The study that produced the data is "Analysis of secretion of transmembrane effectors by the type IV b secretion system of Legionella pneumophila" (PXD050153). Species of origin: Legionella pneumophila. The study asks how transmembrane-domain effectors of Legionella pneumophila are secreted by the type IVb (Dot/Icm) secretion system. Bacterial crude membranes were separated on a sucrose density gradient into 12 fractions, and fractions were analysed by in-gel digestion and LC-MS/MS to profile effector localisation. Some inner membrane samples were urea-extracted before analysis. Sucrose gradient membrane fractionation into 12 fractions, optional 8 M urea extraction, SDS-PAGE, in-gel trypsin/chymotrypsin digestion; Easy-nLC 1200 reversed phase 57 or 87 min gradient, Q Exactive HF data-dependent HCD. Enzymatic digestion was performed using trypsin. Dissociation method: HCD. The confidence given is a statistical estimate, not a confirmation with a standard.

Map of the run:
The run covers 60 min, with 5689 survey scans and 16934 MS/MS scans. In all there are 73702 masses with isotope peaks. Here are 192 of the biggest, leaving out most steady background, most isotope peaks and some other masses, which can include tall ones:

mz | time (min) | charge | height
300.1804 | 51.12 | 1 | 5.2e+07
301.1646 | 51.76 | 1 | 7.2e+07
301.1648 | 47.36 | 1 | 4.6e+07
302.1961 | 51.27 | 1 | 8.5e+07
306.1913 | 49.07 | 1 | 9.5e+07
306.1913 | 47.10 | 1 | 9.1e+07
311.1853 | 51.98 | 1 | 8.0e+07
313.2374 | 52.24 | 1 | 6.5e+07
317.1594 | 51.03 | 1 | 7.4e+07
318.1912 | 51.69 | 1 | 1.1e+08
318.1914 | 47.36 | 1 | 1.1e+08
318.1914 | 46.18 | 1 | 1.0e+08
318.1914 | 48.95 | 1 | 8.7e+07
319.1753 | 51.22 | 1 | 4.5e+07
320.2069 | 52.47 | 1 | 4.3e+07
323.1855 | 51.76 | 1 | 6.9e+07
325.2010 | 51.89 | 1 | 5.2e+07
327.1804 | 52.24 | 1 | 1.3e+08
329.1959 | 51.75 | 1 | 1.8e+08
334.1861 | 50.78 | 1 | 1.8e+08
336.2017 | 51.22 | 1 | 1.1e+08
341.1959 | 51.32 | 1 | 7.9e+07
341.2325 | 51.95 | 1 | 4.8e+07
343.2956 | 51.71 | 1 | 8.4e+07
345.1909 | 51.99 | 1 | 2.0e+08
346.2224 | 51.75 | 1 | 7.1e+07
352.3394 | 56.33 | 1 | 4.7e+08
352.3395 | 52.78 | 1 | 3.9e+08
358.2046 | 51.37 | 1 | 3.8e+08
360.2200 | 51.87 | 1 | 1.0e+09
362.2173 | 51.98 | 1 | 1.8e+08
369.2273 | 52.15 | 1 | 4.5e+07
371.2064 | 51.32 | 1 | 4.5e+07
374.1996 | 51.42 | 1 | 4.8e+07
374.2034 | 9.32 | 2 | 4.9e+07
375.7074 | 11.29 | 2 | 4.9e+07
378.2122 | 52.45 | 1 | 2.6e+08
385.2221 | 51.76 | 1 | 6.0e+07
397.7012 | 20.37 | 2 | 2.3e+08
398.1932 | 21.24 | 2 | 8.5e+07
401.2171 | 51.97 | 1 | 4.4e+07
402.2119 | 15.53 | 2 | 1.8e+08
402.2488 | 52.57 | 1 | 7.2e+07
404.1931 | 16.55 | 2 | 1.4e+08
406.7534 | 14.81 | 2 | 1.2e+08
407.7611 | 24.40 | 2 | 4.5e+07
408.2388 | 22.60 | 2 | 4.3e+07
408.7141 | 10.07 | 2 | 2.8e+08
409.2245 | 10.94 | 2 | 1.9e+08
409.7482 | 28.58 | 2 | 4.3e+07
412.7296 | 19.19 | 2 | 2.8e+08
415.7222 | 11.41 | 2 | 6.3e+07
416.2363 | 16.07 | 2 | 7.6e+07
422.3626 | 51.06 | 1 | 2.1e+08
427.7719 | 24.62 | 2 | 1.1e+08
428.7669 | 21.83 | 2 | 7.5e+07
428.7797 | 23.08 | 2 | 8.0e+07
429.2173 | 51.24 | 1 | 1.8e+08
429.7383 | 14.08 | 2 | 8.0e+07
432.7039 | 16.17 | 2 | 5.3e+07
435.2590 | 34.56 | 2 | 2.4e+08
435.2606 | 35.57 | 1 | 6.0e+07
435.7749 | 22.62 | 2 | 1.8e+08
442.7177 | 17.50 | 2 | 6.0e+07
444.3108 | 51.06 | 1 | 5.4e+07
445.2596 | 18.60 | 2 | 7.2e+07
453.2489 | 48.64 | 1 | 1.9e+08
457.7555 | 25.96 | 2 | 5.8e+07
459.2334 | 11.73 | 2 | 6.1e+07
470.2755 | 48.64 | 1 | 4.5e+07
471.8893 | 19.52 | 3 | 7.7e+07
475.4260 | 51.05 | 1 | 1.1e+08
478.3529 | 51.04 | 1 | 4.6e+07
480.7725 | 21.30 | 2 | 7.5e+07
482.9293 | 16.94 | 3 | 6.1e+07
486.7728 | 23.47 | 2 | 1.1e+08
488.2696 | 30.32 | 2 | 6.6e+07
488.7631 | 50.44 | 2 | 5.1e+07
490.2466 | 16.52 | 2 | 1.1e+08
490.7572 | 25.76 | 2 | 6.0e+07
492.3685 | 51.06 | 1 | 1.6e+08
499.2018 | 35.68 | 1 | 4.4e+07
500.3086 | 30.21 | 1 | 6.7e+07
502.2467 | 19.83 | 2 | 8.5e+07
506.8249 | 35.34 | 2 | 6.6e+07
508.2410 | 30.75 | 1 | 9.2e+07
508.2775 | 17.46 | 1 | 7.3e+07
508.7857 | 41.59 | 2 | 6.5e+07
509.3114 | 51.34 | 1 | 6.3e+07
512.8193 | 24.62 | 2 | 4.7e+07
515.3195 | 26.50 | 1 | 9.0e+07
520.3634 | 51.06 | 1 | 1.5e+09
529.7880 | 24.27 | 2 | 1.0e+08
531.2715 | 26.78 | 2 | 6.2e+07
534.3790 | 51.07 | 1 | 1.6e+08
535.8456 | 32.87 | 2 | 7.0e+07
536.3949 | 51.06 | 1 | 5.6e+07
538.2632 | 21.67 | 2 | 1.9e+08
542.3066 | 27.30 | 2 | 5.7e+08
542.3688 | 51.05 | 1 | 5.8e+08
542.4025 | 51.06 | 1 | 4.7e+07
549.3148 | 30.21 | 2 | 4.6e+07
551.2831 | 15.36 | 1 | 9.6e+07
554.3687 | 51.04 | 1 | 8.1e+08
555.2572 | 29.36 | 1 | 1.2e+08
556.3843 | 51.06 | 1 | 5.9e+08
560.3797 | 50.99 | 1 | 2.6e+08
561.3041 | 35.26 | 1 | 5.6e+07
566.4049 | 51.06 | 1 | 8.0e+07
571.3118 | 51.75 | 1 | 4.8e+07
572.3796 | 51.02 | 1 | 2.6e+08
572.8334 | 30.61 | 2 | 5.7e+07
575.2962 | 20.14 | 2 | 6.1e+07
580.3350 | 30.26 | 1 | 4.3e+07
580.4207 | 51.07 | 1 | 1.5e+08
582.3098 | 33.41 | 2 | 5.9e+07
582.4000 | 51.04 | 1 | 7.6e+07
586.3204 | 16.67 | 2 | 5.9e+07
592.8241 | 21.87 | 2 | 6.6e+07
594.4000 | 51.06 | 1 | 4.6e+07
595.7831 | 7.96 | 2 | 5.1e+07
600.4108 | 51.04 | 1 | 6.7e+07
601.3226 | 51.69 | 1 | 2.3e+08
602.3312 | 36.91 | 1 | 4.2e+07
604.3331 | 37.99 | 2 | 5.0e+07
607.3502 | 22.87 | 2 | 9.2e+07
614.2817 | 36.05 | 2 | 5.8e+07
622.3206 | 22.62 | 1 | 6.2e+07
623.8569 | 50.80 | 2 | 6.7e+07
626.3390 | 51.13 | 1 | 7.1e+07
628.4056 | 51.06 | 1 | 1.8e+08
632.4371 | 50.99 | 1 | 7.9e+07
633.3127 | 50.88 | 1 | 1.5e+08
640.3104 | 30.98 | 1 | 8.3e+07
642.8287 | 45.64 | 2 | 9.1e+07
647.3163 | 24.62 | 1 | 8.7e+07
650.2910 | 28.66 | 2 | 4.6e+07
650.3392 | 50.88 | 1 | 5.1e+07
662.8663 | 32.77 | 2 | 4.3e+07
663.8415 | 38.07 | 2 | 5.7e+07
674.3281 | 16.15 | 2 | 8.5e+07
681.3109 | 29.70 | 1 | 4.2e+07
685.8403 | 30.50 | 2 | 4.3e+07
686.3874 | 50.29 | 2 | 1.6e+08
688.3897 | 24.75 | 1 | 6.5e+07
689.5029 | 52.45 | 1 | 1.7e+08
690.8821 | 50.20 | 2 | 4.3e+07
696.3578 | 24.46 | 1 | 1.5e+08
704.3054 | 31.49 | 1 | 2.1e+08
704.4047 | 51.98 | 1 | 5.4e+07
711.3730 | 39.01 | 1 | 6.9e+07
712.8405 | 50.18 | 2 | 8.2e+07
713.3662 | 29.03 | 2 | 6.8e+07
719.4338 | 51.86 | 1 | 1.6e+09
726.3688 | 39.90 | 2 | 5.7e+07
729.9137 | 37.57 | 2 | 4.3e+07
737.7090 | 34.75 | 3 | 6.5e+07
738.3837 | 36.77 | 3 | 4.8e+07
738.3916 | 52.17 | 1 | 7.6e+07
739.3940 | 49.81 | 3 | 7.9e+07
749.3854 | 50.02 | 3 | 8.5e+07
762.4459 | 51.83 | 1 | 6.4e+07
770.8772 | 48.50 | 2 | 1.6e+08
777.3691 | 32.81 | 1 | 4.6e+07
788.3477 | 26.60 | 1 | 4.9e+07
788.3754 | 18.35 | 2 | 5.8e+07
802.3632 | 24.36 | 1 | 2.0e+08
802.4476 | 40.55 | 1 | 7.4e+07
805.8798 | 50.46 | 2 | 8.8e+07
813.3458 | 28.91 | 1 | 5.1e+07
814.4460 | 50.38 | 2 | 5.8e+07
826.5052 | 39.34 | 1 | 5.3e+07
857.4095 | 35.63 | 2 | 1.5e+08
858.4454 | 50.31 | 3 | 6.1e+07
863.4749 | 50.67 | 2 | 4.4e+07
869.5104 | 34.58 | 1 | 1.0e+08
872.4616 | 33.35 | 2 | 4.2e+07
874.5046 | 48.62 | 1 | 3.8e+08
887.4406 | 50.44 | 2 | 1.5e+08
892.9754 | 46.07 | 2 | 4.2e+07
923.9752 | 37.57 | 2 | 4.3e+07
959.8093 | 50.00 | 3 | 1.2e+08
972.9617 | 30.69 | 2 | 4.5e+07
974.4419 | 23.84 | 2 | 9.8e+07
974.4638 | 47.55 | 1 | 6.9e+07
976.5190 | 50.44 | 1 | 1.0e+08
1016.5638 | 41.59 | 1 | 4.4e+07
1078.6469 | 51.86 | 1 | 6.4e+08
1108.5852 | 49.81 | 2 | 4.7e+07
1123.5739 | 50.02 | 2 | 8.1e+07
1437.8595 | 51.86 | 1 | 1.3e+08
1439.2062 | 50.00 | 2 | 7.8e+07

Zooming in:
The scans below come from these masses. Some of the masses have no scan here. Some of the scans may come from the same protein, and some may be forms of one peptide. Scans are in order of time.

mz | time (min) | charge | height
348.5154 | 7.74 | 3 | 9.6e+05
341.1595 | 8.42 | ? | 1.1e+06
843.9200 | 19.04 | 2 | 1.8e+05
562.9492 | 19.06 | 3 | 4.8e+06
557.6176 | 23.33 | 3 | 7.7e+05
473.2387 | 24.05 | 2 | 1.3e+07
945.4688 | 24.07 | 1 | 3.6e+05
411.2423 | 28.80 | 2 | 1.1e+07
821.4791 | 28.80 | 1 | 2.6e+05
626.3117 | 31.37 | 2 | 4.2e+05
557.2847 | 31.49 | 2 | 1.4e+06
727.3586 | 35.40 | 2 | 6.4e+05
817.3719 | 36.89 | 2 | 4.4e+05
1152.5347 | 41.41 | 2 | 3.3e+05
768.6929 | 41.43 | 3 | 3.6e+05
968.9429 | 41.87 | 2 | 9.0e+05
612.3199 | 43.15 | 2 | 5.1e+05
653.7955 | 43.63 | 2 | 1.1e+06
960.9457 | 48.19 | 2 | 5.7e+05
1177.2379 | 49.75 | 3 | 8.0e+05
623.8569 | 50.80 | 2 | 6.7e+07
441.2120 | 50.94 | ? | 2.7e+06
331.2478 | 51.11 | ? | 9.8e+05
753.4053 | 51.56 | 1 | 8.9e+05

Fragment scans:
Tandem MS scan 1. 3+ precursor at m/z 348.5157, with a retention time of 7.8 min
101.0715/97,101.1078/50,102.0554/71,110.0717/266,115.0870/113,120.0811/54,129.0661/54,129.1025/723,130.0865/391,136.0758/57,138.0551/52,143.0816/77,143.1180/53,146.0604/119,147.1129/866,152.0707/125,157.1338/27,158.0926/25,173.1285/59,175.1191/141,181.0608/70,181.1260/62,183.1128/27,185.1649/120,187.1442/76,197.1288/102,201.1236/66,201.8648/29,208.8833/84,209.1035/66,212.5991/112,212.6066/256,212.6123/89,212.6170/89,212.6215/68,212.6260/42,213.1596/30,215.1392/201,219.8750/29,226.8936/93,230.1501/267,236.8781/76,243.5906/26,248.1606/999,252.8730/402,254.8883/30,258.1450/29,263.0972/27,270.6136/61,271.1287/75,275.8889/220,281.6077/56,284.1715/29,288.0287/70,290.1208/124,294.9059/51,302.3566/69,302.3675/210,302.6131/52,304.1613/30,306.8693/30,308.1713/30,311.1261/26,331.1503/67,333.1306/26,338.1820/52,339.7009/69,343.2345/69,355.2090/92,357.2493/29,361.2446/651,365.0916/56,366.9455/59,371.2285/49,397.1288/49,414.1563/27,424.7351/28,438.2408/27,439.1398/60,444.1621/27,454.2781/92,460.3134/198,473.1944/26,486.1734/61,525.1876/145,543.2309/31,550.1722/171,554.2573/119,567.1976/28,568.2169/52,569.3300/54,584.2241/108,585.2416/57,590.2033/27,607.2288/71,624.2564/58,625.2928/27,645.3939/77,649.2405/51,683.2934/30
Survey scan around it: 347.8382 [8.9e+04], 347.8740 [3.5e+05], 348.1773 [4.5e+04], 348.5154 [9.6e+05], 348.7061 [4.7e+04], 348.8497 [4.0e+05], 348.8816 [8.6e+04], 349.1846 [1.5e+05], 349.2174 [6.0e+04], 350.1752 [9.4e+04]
Best candidate: NM[Oxidation]HGQVITK
How sure: 99%
Protein: Succinate dehydrogenase flavoprotein subunit (sdhA, Q5ZY43)
Peak annotations:
101.0715 → Imm-Q
101.1078 → Imm-K
110.0717 → Imm-H
129.1025 → y1-H2O+
130.0865 → y1-NH3+
147.1129 → y1+
181.1260 → y3++
230.1501 → y2-H2O+
248.1606 → y2+
343.2345 → y3-H2O+
361.2446 → y3+
439.1398 → b4-NH3+
460.3134 → y4+
567.1976 → b5-NH3+
584.2241 → b5+
645.3939 → y6+
683.2934 → b6+

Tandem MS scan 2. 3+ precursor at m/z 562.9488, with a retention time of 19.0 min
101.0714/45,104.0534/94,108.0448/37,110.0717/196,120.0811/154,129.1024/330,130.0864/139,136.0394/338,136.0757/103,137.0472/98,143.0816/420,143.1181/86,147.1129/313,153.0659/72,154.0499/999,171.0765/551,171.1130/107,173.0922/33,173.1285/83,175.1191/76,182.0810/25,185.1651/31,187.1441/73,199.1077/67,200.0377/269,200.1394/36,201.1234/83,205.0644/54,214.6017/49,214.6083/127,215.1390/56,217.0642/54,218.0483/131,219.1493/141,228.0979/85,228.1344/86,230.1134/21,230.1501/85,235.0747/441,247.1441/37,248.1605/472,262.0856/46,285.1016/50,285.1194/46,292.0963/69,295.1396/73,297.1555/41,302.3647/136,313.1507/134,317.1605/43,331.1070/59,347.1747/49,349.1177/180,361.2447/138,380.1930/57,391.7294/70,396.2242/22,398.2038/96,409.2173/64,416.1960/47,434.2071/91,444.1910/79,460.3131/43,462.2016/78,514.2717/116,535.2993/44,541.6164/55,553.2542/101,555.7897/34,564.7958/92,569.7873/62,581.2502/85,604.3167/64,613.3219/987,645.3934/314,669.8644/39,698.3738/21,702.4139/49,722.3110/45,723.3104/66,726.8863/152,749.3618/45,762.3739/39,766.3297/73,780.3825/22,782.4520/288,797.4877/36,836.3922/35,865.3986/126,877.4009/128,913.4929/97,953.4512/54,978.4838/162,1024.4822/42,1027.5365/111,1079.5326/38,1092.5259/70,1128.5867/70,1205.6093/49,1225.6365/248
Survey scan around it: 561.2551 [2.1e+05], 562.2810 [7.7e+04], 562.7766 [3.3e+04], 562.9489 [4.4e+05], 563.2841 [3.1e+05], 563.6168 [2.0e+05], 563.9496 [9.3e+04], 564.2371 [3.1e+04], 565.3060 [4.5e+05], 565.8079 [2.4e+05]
Against scan 1, the neutral mass is about 643.30 Da heavier. The peaks in common include scan 1's y1+, y2+, y3+, y4+ and y6+.
Best candidate: SM[Oxidation]GGIPTNMHGQVITK
How sure: 99%
Protein: Succinate dehydrogenase flavoprotein subunit (sdhA, Q5ZY43)
Peak annotations:
101.0714 → Imm-Q
104.0534 → Imm-M
110.0717 → Imm-H
129.1024 → y1-H2O+
130.0864 → y1-NH3+
143.1181 → int GI-CO
147.1129 → y1+
171.0765 → b2-CH4SO+
171.1130 → int GI
187.1441 → int IT-CO
199.1077 → int PT
200.1394 → int QV-CO
205.0644 → int M[Oxidation]G
215.1390 → int IT
217.0642 → b2-H2O+
228.0979 → b3-CH4SO+
228.1344 → int QV
230.1501 → y2-H2O+
235.0747 → b2+
248.1605 → y2+
262.0856 → int M[Oxidation]GG
285.1194 → b4-CH4SO+
292.0963 → b3+
295.1396 → int PTN-H2O
313.1507 → int PTN
331.1070 → b4-H2O+
349.1177 → b4+
361.2447 → y3+
391.7294 → y7++
398.2038 → b5-CH4SO+
434.2071 → a5+
444.1910 → b5-H2O+
460.3131 → y4+
462.2016 → b5+
514.2717 → y9++
541.6164 → precursor-CH4SO+++
555.7897 → y10-H2O++
564.7958 → y10++
581.2502 → int PTNMH
604.3167 → y11-H2O++
613.3219 → y11++
645.3934 → y6+
669.8644 → y12++
698.3738 → y13++
726.8863 → y14++
782.4520 → y7+
913.4929 → y8+
1027.5365 → y9+
1128.5867 → y10+
1225.6365 → y11+

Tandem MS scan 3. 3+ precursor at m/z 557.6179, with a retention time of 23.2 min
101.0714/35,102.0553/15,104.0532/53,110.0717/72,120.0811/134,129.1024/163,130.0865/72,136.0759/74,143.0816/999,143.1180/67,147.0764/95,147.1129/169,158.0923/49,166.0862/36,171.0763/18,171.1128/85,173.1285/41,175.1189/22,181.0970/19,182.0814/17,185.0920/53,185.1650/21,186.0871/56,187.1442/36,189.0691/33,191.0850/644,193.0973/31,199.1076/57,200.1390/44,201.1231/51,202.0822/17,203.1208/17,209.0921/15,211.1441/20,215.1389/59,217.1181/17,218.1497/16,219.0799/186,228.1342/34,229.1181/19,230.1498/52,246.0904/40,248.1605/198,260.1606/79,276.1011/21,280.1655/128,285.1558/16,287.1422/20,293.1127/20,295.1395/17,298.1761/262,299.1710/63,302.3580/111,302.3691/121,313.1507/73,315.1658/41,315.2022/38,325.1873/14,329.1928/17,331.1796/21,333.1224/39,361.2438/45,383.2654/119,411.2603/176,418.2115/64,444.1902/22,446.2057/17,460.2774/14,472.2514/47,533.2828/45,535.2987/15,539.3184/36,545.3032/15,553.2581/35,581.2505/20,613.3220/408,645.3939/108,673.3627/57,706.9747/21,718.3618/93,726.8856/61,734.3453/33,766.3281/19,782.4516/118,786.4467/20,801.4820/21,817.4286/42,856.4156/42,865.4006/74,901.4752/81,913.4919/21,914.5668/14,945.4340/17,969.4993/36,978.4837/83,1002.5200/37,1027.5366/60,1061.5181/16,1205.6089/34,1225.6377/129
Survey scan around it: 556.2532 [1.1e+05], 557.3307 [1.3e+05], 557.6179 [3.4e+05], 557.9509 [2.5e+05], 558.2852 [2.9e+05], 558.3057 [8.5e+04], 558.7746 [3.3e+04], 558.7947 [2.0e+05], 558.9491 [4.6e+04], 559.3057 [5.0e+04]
Against scan 2, the neutral mass is about 15.99 Da lighter. The peaks in common include scan 2's y3+, y6+, y7+, y8+, y9+, y11+, y11++ and y14++. Shifted by that mass: scan 2's b2+ to 219.0799, b3+ to 276.1011, b4+ to 333.1224, b5+ to 446.2057.
Best candidate: SMGGIPTNMHGQVITK
How sure: 99%
Protein: Succinate dehydrogenase flavoprotein subunit (sdhA, Q5ZY43)
Peak annotations:
101.0714 → Imm-Q
104.0532 → Imm-M
110.0717 → Imm-H
129.1024 → y1-H2O+
130.0865 → y1-NH3+
147.1129 → y1+
191.0850 → a2+
219.0799 → b2+
228.1342 → int GGI
230.1498 → y2-H2O+
246.0904 → int MGG
248.1605 → y2+
276.1011 → b3+
285.1558 → int GQV
295.1395 → int PTN-H2O
313.1507 → int PTN
325.1873 → int GGIP
333.1224 → b4+
361.2438 → y3+
418.2115 → a5+
444.1902 → int PTNM
446.2057 → b5+
581.2505 → int PTNMH
613.3220 → y11++
645.3939 → y6+
726.8856 → y14++
782.4516 → y7+
913.4919 → y8+
1027.5366 → y9+
1225.6377 → y11+

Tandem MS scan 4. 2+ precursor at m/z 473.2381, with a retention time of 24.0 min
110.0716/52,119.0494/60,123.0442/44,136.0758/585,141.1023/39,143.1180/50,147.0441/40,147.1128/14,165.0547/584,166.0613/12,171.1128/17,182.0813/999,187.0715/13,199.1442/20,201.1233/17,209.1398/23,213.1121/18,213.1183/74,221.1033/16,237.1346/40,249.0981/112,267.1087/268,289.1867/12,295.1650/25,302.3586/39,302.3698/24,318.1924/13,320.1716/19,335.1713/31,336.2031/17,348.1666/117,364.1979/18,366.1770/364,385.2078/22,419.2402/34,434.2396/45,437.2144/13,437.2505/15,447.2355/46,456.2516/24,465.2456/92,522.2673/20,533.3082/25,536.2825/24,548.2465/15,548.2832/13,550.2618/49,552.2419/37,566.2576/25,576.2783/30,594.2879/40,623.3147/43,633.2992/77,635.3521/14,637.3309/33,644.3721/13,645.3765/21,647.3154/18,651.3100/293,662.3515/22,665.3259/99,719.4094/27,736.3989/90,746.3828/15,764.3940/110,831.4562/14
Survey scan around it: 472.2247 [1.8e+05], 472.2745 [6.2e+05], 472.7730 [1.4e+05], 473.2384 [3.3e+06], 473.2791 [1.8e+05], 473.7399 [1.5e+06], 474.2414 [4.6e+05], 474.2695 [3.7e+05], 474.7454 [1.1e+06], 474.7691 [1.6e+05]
Best candidate: EHVVEGLY
How sure: 99%
Protein: Succinate dehydrogenase flavoprotein subunit (sdhA, Q5ZY43)
Peak annotations:
110.0716 → Imm-H
136.0758 → Imm-Y
143.1180 → int GL-CO
171.1128 → int GL
182.0813 → y1+
187.0715 → int EG
199.1442 → int VV
209.1398 → int HV-CO
237.1346 → int HV
249.0981 → b2-H2O+
267.1087 → b2+
295.1650 → y2+
336.2031 → int HVV
348.1666 → b3-H2O+
366.1770 → b3+
385.2078 → int VVEG
437.2505 → a4+
447.2355 → b4-H2O+
465.2456 → b4+
576.2783 → b5-H2O+
594.2879 → b5+
623.3147 → a6+
633.2992 → b6-H2O+
651.3100 → b6+
736.3989 → a7+
746.3828 → b7-H2O+
764.3940 → b7+

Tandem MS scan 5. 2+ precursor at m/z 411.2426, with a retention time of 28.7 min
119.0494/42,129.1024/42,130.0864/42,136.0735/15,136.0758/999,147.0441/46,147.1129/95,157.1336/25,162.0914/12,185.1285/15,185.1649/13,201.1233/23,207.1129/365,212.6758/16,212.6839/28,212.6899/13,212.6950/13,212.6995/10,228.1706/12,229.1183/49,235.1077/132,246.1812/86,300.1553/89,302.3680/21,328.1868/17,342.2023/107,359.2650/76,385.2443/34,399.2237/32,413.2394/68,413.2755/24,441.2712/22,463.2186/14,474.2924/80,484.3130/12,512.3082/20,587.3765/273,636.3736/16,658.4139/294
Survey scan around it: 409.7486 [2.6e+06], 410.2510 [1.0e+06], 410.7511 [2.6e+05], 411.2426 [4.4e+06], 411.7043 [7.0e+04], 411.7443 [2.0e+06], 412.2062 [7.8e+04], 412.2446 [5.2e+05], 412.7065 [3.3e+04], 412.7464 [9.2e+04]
Best candidate: YALDLVK
How sure: 99%
Protein: Succinate dehydrogenase flavoprotein subunit (sdhA, Q5ZY43)
Peak annotations:
129.1024 → y1-H2O+
130.0864 → y1-NH3+
136.0758 → Imm-Y
147.1129 → y1+
157.1336 → int AL-CO
185.1285 → int AL
201.1233 → int LD-CO
207.1129 → a2+
228.1706 → y2-H2O+
229.1183 → int LD
235.1077 → b2+
246.1812 → y2+
300.1553 → int ALD
328.1868 → int DLV
342.2023 → int LDL
359.2650 → y3+
413.2394 → int ALDL
441.2712 → int LDLV
463.2186 → b4+
474.2924 → y4+
587.3765 → y5+
658.4139 → y6+

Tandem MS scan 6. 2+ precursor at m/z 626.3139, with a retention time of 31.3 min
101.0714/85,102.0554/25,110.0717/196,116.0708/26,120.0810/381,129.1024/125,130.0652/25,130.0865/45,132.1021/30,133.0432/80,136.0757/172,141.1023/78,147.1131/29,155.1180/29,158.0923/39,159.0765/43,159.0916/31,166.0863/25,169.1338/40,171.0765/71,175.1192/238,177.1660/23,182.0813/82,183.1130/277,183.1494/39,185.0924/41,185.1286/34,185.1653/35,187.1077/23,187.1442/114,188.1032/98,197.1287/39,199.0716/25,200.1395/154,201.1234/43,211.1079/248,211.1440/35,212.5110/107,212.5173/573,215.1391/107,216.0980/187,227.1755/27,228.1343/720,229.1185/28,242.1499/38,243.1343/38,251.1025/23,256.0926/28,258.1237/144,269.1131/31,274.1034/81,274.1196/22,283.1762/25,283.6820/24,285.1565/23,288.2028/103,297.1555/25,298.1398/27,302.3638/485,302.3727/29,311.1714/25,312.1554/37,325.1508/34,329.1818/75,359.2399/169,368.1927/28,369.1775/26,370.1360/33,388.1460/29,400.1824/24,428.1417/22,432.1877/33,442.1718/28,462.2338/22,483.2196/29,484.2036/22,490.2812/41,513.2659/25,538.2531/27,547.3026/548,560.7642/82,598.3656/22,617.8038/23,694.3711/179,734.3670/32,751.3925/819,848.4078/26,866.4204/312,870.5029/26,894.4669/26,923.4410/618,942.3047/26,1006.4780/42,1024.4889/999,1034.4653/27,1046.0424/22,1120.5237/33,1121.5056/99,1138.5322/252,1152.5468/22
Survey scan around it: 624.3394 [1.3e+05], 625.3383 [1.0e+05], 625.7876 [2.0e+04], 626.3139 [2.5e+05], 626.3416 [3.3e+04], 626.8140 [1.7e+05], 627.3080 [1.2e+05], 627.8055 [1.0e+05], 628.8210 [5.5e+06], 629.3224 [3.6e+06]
Best candidate: INTGDGFGMALR
How sure: 99%
Protein: Succinate dehydrogenase flavoprotein subunit (sdhA, Q5ZY43)
Peak annotations:
120.0810 → Imm-F
158.0923 → y1-NH3+
159.0765 → int TG
175.1192 → y1+
185.1286 → int AL
188.1032 → int NT-CO
200.1395 → a2+
211.1079 → b2-NH3+
216.0980 → int NT
228.1343 → b2+
256.0926 → int TGD-H2O
274.1034 → int TGD
288.2028 → y2+
311.1714 → b3-H2O+
312.1554 → b3-NH3+
329.1818 → b3+
359.2399 → y3+
368.1927 → b4-H2O+
369.1775 → b4-NH3+
388.1460 → int NTGD
483.2196 → b5-H2O+
484.2036 → b5-NH3+
490.2812 → y4+
547.3026 → y5+
560.7642 → y11-H2O++
617.8038 → precursor-NH3++
694.3711 → y6+
734.3670 → y7-NH3+
751.3925 → y7+
848.4078 → y8-H2O+
866.4204 → y8+
923.4410 → y9+
1006.4780 → y10-H2O+
1024.4889 → y10+
1120.5237 → y11-H2O+
1121.5056 → y11-NH3+
1138.5322 → y11+

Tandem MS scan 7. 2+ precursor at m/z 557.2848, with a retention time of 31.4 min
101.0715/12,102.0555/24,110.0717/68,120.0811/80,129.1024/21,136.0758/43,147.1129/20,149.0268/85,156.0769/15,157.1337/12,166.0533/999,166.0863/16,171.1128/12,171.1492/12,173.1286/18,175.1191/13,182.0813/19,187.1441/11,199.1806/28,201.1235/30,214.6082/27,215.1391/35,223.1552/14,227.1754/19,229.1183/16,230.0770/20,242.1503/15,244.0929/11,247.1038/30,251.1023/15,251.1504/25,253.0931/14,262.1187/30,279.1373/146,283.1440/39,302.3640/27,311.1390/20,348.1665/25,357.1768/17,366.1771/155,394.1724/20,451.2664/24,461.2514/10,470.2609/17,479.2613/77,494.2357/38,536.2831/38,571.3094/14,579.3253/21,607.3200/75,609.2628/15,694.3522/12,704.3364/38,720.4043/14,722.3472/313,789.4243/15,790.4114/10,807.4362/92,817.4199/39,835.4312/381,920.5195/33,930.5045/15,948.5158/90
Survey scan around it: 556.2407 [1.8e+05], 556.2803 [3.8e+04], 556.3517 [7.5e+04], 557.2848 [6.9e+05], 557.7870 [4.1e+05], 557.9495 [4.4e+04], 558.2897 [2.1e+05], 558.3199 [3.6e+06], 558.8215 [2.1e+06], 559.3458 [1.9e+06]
Best candidate: LDHLGADLIM[Oxidation]
How sure: 99%
Protein: Succinate dehydrogenase flavoprotein subunit (sdhA, Q5ZY43)
Peak annotations:
102.0555 → y1-CH4SO+
110.0717 → Imm-H
166.0533 → y1+
171.1128 → int LG
199.1806 → int LI-CO
201.1235 → a2+
215.1391 → y2-CH4SO+
223.1552 → int HL-CO
227.1754 → int LI
229.1183 → b2+
242.1503 → int LGA
244.0929 → int GAD
251.1504 → int HL
253.0931 → int DH
279.1373 → y2+
348.1665 → b3-H2O+
357.1768 → int LGAD
366.1771 → b3+
451.2664 → a4+
461.2514 → b4-H2O+
479.2613 → b4+
536.2831 → b5+
571.3094 → y6-CH4SO+
579.3253 → a6+
607.3200 → b6+
694.3522 → a7+
704.3364 → b7-H2O+
722.3472 → b7+
807.4362 → a8+
817.4199 → b8-H2O+
835.4312 → b8+
920.5195 → a9+
930.5045 → b9-H2O+
948.5158 → b9+

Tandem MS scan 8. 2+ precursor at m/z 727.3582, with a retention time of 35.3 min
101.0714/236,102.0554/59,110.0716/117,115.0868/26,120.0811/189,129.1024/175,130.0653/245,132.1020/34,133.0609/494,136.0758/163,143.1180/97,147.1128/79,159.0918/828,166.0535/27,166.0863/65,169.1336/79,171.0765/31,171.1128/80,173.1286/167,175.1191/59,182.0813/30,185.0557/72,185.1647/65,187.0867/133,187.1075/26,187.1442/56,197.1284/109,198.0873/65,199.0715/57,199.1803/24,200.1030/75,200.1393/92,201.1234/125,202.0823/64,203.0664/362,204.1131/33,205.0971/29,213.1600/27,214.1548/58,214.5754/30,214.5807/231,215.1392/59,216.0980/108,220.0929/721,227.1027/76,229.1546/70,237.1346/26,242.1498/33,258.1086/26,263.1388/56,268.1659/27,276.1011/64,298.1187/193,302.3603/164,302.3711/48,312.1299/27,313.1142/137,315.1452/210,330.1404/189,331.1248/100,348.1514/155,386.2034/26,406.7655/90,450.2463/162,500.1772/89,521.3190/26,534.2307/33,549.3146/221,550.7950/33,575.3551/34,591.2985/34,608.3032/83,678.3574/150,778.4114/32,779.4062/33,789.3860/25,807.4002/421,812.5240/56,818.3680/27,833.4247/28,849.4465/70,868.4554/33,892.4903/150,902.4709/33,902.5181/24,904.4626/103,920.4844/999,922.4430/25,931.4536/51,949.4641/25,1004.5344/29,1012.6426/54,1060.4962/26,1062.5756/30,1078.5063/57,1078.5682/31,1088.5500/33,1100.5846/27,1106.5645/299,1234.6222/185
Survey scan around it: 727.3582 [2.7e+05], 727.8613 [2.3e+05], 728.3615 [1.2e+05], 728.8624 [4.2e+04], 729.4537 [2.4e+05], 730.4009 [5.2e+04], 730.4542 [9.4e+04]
Best candidate: AAGIHVEELWQSN
How sure: 99%
Protein: Succinate dehydrogenase flavoprotein subunit (sdhA, Q5ZY43)
Peak annotations:
101.0714 → Imm-Q
102.0554 → Imm-E
110.0716 → Imm-H
115.0868 → a2+
133.0609 → y1+
143.1180 → int GI-CO
159.0918 → Imm-W
171.1128 → int GI
198.0873 → int QS-H2O
200.1030 → b3+
202.0823 → y2-H2O+
203.0664 → y2-NH3+
216.0980 → int QS
220.0929 → y2+
237.1346 → int HV
242.1498 → int AGI
315.1452 → int WQ
330.1404 → y3-H2O+
331.1248 → y3-NH3+
348.1514 → y3+
450.2463 → b5+
521.3190 → a6+
534.2307 → y4+
549.3146 → b6+
678.3574 → b7+
779.4062 → a8+
789.3860 → b8-H2O+
807.4002 → b8+
892.4903 → a9+
902.4709 → b9-H2O+
920.4844 → b9+
1078.5682 → a10+
1088.5500 → b10-H2O+
1106.5645 → b10+
1234.6222 → b11+

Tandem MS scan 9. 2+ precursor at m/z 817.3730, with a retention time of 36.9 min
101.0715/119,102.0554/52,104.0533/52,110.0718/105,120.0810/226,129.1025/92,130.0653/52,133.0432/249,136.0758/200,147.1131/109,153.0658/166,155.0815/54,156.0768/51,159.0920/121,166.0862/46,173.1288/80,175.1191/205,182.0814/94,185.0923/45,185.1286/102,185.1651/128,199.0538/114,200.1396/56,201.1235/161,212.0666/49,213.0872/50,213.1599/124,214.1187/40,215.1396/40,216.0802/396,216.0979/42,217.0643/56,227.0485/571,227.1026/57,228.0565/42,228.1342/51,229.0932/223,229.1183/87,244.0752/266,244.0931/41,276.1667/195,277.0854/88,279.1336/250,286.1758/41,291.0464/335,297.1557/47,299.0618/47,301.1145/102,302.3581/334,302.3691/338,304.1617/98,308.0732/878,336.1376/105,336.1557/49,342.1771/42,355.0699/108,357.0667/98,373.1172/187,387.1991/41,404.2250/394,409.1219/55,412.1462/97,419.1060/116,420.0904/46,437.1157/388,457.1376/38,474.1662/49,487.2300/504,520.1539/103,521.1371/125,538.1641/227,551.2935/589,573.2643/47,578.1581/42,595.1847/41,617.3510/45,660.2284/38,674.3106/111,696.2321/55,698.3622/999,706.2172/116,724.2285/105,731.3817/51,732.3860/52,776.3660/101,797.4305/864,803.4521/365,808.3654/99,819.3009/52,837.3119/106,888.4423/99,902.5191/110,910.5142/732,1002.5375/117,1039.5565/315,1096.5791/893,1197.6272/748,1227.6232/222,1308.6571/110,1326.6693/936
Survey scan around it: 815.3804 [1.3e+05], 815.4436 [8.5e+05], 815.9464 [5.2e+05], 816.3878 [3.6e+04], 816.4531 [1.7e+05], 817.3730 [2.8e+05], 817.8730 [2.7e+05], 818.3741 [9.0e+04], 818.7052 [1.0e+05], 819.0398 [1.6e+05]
Best candidate: C[Carbamidomethyl]M[Oxidation]ETGEIVFFQTR
How sure: 99%
Protein: Succinate dehydrogenase flavoprotein subunit (sdhA, Q5ZY43)
Peak annotations:
101.0715 → Imm-Q
102.0554 → Imm-E
104.0533 → Imm-M
120.0810 → Imm-F
133.0432 → a1+
175.1191 → y1+
185.1651 → int IV-CO
213.1599 → int IV
244.0752 → b2-CH4SO+
276.1667 → y2+
277.0854 → int M[Oxidation]E
308.0732 → b2+
373.1172 → b3-CH4SO+
387.1991 → y3-NH3+
404.2250 → y3+
409.1219 → a3+
419.1060 → b3-H2O+
437.1157 → b3+
474.1662 → b4-CH4SO+
520.1539 → b4-H2O+
538.1641 → b4+
551.2935 → y4+
595.1847 → b5+
660.2284 → b6-CH4SO+
696.2321 → a6+
698.3622 → y5+
706.2172 → b6-H2O+
724.2285 → b6+
797.4305 → y6+
808.3654 → precursor-H2O++
819.3009 → b7-H2O+
837.3119 → b7+
910.5142 → y7+
1039.5565 → y8+
1096.5791 → y9+
1197.6272 → y10+
1308.6571 → y11-H2O+
1326.6693 → y11+

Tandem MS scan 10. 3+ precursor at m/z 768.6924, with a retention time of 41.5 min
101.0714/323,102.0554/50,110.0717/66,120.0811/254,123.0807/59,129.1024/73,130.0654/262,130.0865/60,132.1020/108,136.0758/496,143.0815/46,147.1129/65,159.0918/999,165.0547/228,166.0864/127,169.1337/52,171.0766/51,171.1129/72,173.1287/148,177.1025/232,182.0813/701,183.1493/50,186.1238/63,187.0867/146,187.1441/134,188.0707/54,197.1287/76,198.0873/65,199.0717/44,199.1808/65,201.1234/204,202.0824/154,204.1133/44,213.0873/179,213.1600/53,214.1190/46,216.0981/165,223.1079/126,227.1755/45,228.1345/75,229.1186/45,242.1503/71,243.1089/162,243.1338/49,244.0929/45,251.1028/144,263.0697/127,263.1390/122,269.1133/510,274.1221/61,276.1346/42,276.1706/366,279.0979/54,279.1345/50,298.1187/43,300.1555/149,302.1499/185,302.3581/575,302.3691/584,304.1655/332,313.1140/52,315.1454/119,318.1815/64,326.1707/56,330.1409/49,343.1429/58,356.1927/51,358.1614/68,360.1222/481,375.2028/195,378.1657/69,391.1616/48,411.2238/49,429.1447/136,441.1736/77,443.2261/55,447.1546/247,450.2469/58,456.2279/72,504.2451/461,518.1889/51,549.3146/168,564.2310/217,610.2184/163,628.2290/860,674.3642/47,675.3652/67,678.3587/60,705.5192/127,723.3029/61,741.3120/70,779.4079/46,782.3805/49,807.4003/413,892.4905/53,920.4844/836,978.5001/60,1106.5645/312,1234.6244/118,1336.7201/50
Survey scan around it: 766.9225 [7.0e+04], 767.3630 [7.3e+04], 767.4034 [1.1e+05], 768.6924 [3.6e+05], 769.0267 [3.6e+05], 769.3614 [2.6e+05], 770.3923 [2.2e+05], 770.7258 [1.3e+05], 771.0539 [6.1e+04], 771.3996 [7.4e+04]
Relative to scan 8, this peptide measures about 850.35 Da heavier. Recurring here: scan 8's b5+, b6+, b7+, b8+, b9+, b10+ and b11+.
Best candidate: AAGIHVEELWQSNQLPDM[Oxidation]SY
How sure: 99%
Protein: Succinate dehydrogenase flavoprotein subunit (sdhA, Q5ZY43)
Peak annotations:
101.0714 → Imm-Q
102.0554 → Imm-E
110.0717 → Imm-H
136.0758 → Imm-Y
143.0815 → b2+
159.0918 → Imm-W
182.0813 → y1+
242.1503 → int AGI
251.1028 → y2-H2O+
269.1133 → y2+
326.1707 → int LPD
330.1409 → int QSN
356.1927 → int NQL
358.1614 → int VEE
360.1222 → int PDM[Oxidation]
443.2261 → int SNQL
447.1546 → int PDM[Oxidation]S
450.2469 → b5+
549.3146 → b6+
564.2310 → y5-CH4SO+
610.2184 → y5-H2O+
628.2290 → y5+
678.3587 → b7+
723.3029 → y6-H2O+
741.3120 → y6+
779.4079 → a8+
782.3805 → b14++
807.4003 → b8+
892.4905 → a9+
920.4844 → b9+
1106.5645 → b10+
1234.6244 → b11+

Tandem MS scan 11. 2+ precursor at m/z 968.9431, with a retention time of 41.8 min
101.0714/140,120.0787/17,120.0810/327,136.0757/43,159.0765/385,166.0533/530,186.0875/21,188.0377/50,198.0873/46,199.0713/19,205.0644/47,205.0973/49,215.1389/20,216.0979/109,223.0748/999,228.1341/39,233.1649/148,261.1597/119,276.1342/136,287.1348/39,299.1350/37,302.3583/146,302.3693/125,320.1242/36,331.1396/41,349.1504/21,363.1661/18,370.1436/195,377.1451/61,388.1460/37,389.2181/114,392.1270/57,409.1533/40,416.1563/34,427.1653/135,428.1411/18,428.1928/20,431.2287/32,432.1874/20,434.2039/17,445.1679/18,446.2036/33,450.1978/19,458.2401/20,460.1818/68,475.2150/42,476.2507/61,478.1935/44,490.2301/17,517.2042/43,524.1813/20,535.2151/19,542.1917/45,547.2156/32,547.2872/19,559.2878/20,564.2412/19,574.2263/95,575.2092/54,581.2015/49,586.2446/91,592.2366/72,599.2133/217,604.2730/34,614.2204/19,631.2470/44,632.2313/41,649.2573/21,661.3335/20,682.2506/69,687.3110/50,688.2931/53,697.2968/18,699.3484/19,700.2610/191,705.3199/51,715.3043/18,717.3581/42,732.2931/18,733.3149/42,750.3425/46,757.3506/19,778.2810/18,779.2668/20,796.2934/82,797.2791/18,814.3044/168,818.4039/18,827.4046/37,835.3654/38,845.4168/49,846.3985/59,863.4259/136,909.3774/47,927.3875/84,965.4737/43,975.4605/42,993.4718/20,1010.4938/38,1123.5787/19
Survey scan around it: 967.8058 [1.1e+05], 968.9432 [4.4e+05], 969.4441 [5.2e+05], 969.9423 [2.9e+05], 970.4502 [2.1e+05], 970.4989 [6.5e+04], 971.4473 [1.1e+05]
Best candidate: IFQSTTNAFINTGDGFGM[Oxidation]
How sure: 99%
Protein: Succinate dehydrogenase flavoprotein subunit (sdhA, Q5ZY43)
Peak annotations:
101.0714 → Imm-Q
120.0810 → Imm-F
159.0765 → y2-CH4SO+
166.0533 → y1+
186.0875 → int NA
198.0873 → int QS-H2O
205.0644 → y2-H2O+
205.0973 → int GF
216.0979 → int QS
223.0748 → y2+
228.1341 → int IN
233.1649 → a2+
261.1597 → b2+
276.1342 → int FQ
287.1348 → int TNA
320.1242 → int DGF
363.1661 → y4-CH4SO+
370.1436 → y3+
377.1451 → int GDGF
388.1460 → int NTGD
389.2181 → b3+
409.1533 → y4-H2O+
427.1653 → y4+
434.2039 → int TNAF
458.2401 → b4-H2O+
476.2507 → b4+
478.1935 → y5-CH4SO+
524.1813 → y5-H2O+
535.2151 → y6-CH4SO+
542.1917 → y5+
559.2878 → b5-H2O+
581.2015 → y6-H2O+
599.2133 → y6+
682.2506 → y7-H2O+
700.2610 → y7+
796.2934 → y8-H2O+
797.2791 → y8-NH3+
814.3044 → y8+
845.4168 → b8-H2O+
846.3985 → b8-NH3+
863.4259 → b8+
909.3774 → y9-H2O+
927.3875 → y9+
993.4718 → b9-NH3+
1010.4938 → b9+
1123.5787 → b10+

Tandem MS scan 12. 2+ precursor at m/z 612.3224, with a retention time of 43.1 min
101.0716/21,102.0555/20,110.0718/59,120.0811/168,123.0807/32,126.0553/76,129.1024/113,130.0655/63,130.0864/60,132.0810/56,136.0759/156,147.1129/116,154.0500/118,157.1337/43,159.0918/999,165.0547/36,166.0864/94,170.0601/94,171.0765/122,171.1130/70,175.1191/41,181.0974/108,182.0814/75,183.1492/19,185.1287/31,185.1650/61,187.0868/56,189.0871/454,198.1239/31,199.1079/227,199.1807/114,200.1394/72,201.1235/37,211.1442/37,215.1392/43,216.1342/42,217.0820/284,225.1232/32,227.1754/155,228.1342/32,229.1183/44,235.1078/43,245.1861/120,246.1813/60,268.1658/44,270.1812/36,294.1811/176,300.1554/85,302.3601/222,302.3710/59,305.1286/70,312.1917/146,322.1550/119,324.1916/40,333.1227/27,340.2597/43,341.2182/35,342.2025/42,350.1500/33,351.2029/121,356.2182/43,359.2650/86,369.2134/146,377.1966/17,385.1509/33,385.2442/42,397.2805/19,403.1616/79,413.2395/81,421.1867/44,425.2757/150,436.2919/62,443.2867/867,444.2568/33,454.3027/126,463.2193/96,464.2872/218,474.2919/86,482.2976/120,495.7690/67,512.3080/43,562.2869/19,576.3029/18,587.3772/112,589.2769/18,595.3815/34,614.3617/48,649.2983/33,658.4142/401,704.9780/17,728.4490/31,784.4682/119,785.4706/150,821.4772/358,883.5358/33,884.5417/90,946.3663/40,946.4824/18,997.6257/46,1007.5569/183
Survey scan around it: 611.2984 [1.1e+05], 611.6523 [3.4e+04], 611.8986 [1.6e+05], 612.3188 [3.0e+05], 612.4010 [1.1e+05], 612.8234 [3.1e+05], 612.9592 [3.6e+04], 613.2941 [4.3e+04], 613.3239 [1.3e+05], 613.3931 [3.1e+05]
Compared with scan 5, this peptide measures about 402.16 Da heavier. Shared peaks include that scan's y1+, y2+, y3+, y4+, y5+ and y6+.
Best candidate: SEWYALDLVK
How sure: 99%
Protein: Succinate dehydrogenase flavoprotein subunit (sdhA, Q5ZY43)
Peak annotations:
102.0555 → Imm-E
129.1024 → y1-H2O+
130.0864 → y1-NH3+
136.0759 → Imm-Y
147.1129 → y1+
159.0918 → Imm-W
189.0871 → a2+
217.0820 → b2+
246.1813 → y2+
300.1554 → int ALD
342.2025 → int LDL
359.2650 → y3+
385.1509 → b3-H2O+
403.1616 → b3+
413.2395 → int ALDL
421.1867 → int WYA
463.2193 → int YALD
474.2919 → y4+
495.7690 → y8-NH3++
587.3772 → y5+
658.4142 → y6+
821.4772 → y7+
1007.5569 → y8+

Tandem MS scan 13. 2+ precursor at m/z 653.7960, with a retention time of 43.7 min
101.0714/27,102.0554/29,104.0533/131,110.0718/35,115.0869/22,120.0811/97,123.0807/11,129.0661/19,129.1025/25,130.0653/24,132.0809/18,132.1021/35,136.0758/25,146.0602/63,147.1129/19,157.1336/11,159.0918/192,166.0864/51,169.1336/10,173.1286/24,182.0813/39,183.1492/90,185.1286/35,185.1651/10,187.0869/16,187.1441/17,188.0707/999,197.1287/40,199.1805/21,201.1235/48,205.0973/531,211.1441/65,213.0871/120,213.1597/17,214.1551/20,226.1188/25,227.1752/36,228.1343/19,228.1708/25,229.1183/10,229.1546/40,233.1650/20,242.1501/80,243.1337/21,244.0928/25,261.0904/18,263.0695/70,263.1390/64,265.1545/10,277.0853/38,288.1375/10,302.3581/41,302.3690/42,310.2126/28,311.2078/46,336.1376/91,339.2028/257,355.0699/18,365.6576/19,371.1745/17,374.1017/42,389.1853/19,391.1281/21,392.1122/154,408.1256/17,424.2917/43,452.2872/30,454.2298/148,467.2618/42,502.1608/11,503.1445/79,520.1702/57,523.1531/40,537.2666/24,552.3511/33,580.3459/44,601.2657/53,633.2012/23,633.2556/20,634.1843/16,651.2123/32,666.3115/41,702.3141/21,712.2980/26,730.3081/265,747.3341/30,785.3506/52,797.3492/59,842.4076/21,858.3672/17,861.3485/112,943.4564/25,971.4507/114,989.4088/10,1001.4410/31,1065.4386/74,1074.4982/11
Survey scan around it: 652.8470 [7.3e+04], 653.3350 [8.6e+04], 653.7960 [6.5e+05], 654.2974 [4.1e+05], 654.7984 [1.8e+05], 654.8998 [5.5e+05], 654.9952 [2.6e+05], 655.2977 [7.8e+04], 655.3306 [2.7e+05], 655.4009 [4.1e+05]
Best candidate: AGIPLQDM[Oxidation]EMW
How sure: 99%
Protein: Succinate dehydrogenase flavoprotein subunit (sdhA, Q5ZY43)
Peak annotations:
101.0714 → a2+
102.0554 → Imm-E
104.0533 → Imm-M
129.0661 → b2+
159.0918 → Imm-W
187.0869 → y1-H2O+
205.0973 → y1+
214.1551 → a3+
242.1501 → b3+
311.2078 → a4+
336.1376 → y2+
339.2028 → b4+
374.1017 → int DM[Oxidation]E-H2O
391.1281 → int QDM[Oxidation]
392.1122 → int DM[Oxidation]E
408.1256 → int M[Oxidation]EM
424.2917 → a5+
452.2872 → b5+
454.2298 → int PLQD
520.1702 → int QDM[Oxidation]E
523.1531 → int DM[Oxidation]EM
552.3511 → a6+
580.3459 → b6+
601.2657 → int PLQDM[Oxidation]
730.3081 → int PLQDM[Oxidation]E
842.4076 → b8+
943.4564 → a9+
971.4507 → b9+
1001.4410 → y8-CH4SO+
1065.4386 → y8+

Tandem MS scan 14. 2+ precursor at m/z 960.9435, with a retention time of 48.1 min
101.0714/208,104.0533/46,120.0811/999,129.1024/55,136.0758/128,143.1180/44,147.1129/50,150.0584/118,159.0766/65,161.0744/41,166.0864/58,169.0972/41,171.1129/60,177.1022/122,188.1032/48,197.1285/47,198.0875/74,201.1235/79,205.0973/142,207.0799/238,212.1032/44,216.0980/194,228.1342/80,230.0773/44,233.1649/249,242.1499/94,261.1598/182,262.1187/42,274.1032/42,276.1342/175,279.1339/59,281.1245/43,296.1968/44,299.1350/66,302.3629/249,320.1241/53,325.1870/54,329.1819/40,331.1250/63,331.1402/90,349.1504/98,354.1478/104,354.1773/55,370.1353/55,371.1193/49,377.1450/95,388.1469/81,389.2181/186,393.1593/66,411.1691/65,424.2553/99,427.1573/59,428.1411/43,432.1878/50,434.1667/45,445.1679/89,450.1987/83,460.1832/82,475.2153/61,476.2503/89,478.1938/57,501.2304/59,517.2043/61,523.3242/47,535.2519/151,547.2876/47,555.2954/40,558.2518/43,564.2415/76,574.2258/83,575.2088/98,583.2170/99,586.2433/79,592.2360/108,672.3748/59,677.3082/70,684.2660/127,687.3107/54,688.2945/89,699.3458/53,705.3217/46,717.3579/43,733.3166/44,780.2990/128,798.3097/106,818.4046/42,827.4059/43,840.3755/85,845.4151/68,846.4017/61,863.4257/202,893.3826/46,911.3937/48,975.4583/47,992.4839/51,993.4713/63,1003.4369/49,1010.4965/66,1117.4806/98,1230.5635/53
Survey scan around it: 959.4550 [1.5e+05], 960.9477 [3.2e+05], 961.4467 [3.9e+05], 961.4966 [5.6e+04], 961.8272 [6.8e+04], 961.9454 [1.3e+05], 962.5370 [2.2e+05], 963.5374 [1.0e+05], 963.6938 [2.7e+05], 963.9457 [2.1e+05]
Against scan 11, the neutral mass is about 16.00 Da lighter. The peaks in common include scan 11's b2+, b3+, b4+, b8+ and b9+. Moved by the same mass: that scan's y1+ to 150.0584, y2+ to 207.0799, y3+ to 354.1478, y4+ to 411.1691, y6+ to 583.2170.
Best candidate: IFQSTTNAFINTGDGFGM
How sure: 99%
Protein: Succinate dehydrogenase flavoprotein subunit (sdhA, Q5ZY43)
Peak annotations:
101.0714 → Imm-Q
104.0533 → Imm-M
120.0811 → Imm-F
150.0584 → y1+
207.0799 → y2+
230.0773 → int GDG
233.1649 → a2+
261.1598 → b2+
262.1187 → int GFG
274.1032 → int TGD
320.1241 → int DGF
329.1819 → int INT
331.1250 → int TGDG
354.1478 → y3+
377.1450 → int GDGF
388.1469 → int NTGD
389.2181 → b3+
393.1593 → y4-H2O+
411.1691 → y4+
476.2503 → b4+
583.2170 → y6+
684.2660 → y7+
780.2990 → y8-H2O+
798.3097 → y8+
845.4151 → b8-H2O+
846.4017 → b8-NH3+
863.4257 → b8+
893.3826 → y9-H2O+
911.3937 → y9+
992.4839 → b9-H2O+
993.4713 → b9-NH3+
1010.4965 → b9+

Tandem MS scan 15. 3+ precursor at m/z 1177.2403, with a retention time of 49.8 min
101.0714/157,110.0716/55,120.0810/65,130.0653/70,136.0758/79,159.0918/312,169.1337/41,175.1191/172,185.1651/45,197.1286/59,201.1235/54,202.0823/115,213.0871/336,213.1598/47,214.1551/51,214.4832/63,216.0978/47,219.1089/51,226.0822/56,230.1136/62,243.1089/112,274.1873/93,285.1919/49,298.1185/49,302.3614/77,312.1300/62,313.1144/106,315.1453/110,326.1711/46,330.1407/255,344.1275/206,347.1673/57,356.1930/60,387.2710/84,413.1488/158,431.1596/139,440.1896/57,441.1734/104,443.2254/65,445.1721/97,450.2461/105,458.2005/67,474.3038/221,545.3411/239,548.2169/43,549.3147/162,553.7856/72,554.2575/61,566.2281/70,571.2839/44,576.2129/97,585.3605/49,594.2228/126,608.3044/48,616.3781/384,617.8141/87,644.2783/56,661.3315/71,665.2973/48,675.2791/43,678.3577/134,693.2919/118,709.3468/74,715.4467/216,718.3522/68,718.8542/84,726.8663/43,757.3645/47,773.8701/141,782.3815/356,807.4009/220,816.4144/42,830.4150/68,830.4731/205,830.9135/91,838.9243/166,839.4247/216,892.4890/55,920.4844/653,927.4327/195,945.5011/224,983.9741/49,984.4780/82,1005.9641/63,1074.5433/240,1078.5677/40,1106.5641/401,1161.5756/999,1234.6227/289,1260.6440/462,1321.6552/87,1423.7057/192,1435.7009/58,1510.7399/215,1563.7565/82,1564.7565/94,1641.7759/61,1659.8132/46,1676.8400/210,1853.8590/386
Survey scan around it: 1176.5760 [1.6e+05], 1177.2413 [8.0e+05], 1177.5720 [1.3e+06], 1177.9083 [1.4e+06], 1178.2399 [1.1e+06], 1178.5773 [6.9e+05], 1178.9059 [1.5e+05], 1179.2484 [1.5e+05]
Against scan 8, this peptide measures about 2076.00 Da heavier. The peaks in common include scan 8's b5+, b6+, b7+, b8+, b9+, b10+ and b11+.
Best candidate: AAGIHVEELWQSNQLPDMSYVSEDDVAASLVR
How sure: 99%
Protein: Succinate dehydrogenase flavoprotein subunit (sdhA, Q5ZY43)
Peak annotations:
101.0714 → Imm-Q
110.0716 → Imm-H
136.0758 → Imm-Y
159.0918 → Imm-W
175.1191 → y1+
185.1651 → int LV-CO
201.1235 → int SL
202.0823 → int SN
213.0871 → int PD
213.1598 → int LV
216.0978 → int QS
230.1136 → int AAS
243.1089 → int NQ
274.1873 → y2+
312.1300 → int QSN-H2O
315.1453 → int WQ
326.1711 → int LPD
330.1407 → int QSN
344.1275 → int PDM
356.1930 → int NQL
387.2710 → y3+
431.1596 → int PDMS
443.2254 → int SNQL
450.2461 → b5+
458.2005 → int QSNQ
474.3038 → y4+
545.3411 → y5+
549.3147 → b6+
553.7856 → b10++
594.2228 → int PDMSY
616.3781 → y6+
617.8141 → b11++
661.3315 → b12++
678.3577 → b7+
693.2919 → int PDMSYV
709.3468 → b13-H2O++
715.4467 → y7+
718.3522 → b13++
718.8542 → b13++ iso1
773.8701 → b14-NH3++
782.3815 → b14++
807.4009 → b8+
830.4150 → b15-NH3++
830.4731 → y8+
830.9135 → b15-NH3++ iso1
838.9243 → b15++
839.4247 → b15++ iso1
892.4890 → a9+
920.4844 → b9+
927.4327 → y17++
945.5011 → y9+
983.9741 → y18++
984.4780 → y18++ iso1
1074.5433 → y10+
1078.5677 → a10+
1106.5641 → b10+
1161.5756 → y11+
1234.6227 → b11+
1260.6440 → y12+
1321.6552 → b12+
1423.7057 → y13+
1435.7009 → b13+
1510.7399 → y14+
1563.7565 → b14+
1564.7565 → b14+ iso1
1641.7759 → y15+
1659.8132 → b15-NH3+
1676.8400 → b15+
1853.8590 → y17+

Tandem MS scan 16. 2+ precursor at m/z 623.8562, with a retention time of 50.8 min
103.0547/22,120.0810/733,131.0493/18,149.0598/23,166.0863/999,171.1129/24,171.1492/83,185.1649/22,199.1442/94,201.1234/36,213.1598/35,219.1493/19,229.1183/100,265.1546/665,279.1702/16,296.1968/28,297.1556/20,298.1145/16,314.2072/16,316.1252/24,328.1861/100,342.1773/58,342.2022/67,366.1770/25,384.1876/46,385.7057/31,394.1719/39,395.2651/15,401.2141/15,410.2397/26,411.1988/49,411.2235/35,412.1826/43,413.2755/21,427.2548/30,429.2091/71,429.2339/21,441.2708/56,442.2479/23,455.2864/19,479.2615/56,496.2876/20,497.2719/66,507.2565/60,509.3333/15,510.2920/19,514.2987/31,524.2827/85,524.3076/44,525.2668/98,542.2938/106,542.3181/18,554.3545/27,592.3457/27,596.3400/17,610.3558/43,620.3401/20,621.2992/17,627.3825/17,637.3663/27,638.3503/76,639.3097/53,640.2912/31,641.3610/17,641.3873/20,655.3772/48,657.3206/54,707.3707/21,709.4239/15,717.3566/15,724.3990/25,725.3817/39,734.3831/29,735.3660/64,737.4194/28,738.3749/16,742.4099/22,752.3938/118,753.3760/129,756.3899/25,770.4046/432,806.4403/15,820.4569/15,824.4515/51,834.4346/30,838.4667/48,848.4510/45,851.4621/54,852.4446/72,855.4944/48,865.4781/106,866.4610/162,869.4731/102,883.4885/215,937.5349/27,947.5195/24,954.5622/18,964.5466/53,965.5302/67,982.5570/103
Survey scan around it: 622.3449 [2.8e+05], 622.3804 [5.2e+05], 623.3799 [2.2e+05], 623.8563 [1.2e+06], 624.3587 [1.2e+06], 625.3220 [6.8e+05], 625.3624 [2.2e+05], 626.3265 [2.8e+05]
Best candidate: LGGNSLLDLVVF
How sure: 99%
Protein: Succinate dehydrogenase flavoprotein subunit (sdhA, Q5ZY43)
Peak annotations:
120.0810 → Imm-F
166.0863 → y1+
171.1129 → b2+
171.1492 → int VV-CO
185.1649 → int LV-CO
199.1442 → int VV
201.1234 → int SL
213.1598 → int LV
229.1183 → int LD
265.1546 → y2+
296.1968 → int SLL-H2O
314.2072 → int SLL
316.1252 → int GGNS
328.1861 → int DLV
342.1773 → b4+
342.2022 → int LLD
401.2141 → a5+
411.1988 → b5-H2O+
412.1826 → b5-NH3+
427.2548 → int DLVV
429.2091 → b5+
429.2339 → int SLLD
441.2708 → int LDLV
455.2864 → int LLDL
514.2987 → a6+
524.2827 → b6-H2O+
525.2668 → b6-NH3+
542.2938 → b6+
627.3825 → a7+
637.3663 → b7-H2O+
638.3503 → b7-NH3+
655.3772 → b7+
742.4099 → a8+
752.3938 → b8-H2O+
753.3760 → b8-NH3+
770.4046 → b8+
855.4944 → a9+
865.4781 → b9-H2O+
866.4610 → b9-NH3+
883.4885 → b9+
954.5622 → a10+
964.5466 → b10-H2O+
965.5302 → b10-NH3+
982.5570 → b10+

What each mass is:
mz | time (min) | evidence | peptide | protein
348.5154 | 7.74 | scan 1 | NM[Oxidation]HGQVITK | sdhA
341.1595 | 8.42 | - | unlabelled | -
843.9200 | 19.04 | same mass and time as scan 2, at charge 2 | SM[Oxidation]GGIPTNMHGQVITK | sdhA
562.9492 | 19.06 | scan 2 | SM[Oxidation]GGIPTNMHGQVITK | sdhA
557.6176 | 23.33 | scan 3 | SMGGIPTNMHGQVITK | sdhA
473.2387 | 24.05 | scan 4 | EHVVEGLY | sdhA
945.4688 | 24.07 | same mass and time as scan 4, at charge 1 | EHVVEGLY | sdhA
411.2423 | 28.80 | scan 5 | YALDLVK | sdhA
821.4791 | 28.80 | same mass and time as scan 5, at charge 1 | YALDLVK | sdhA
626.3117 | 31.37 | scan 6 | INTGDGFGMALR | sdhA
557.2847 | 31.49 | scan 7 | LDHLGADLIM[Oxidation] | sdhA
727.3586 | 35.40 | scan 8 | AAGIHVEELWQSN | sdhA
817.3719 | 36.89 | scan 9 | C[Carbamidomethyl]M[Oxidation]ETGEIVFFQTR | sdhA
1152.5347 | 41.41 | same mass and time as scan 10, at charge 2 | AAGIHVEELWQSNQLPDM[Oxidation]SY | sdhA
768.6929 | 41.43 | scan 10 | AAGIHVEELWQSNQLPDM[Oxidation]SY | sdhA
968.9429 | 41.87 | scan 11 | IFQSTTNAFINTGDGFGM[Oxidation] | sdhA
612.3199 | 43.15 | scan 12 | SEWYALDLVK | sdhA
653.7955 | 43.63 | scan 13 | AGIPLQDM[Oxidation]EMW | sdhA
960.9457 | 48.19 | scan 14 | IFQSTTNAFINTGDGFGM | sdhA
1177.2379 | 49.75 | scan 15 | AAGIHVEELWQSNQLPDMSYVSEDDVAASLVR | sdhA
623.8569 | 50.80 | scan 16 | LGGNSLLDLVVF | sdhA
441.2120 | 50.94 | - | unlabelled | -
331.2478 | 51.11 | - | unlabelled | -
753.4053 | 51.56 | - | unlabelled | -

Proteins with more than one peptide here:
- Scans 1, 2, 3, 4, 5, 6, 7, 8, 9, 10, 11, 12, 13, 14, 15 and 16: 14 peptides of Succinate dehydrogenase flavoprotein subunit (sdhA, Q5ZY43). These scans cover residues 162-171, 184-196, 208-239, 315-324, 356-371, 376-383, 399-410 and 413-444 of its 589 residues.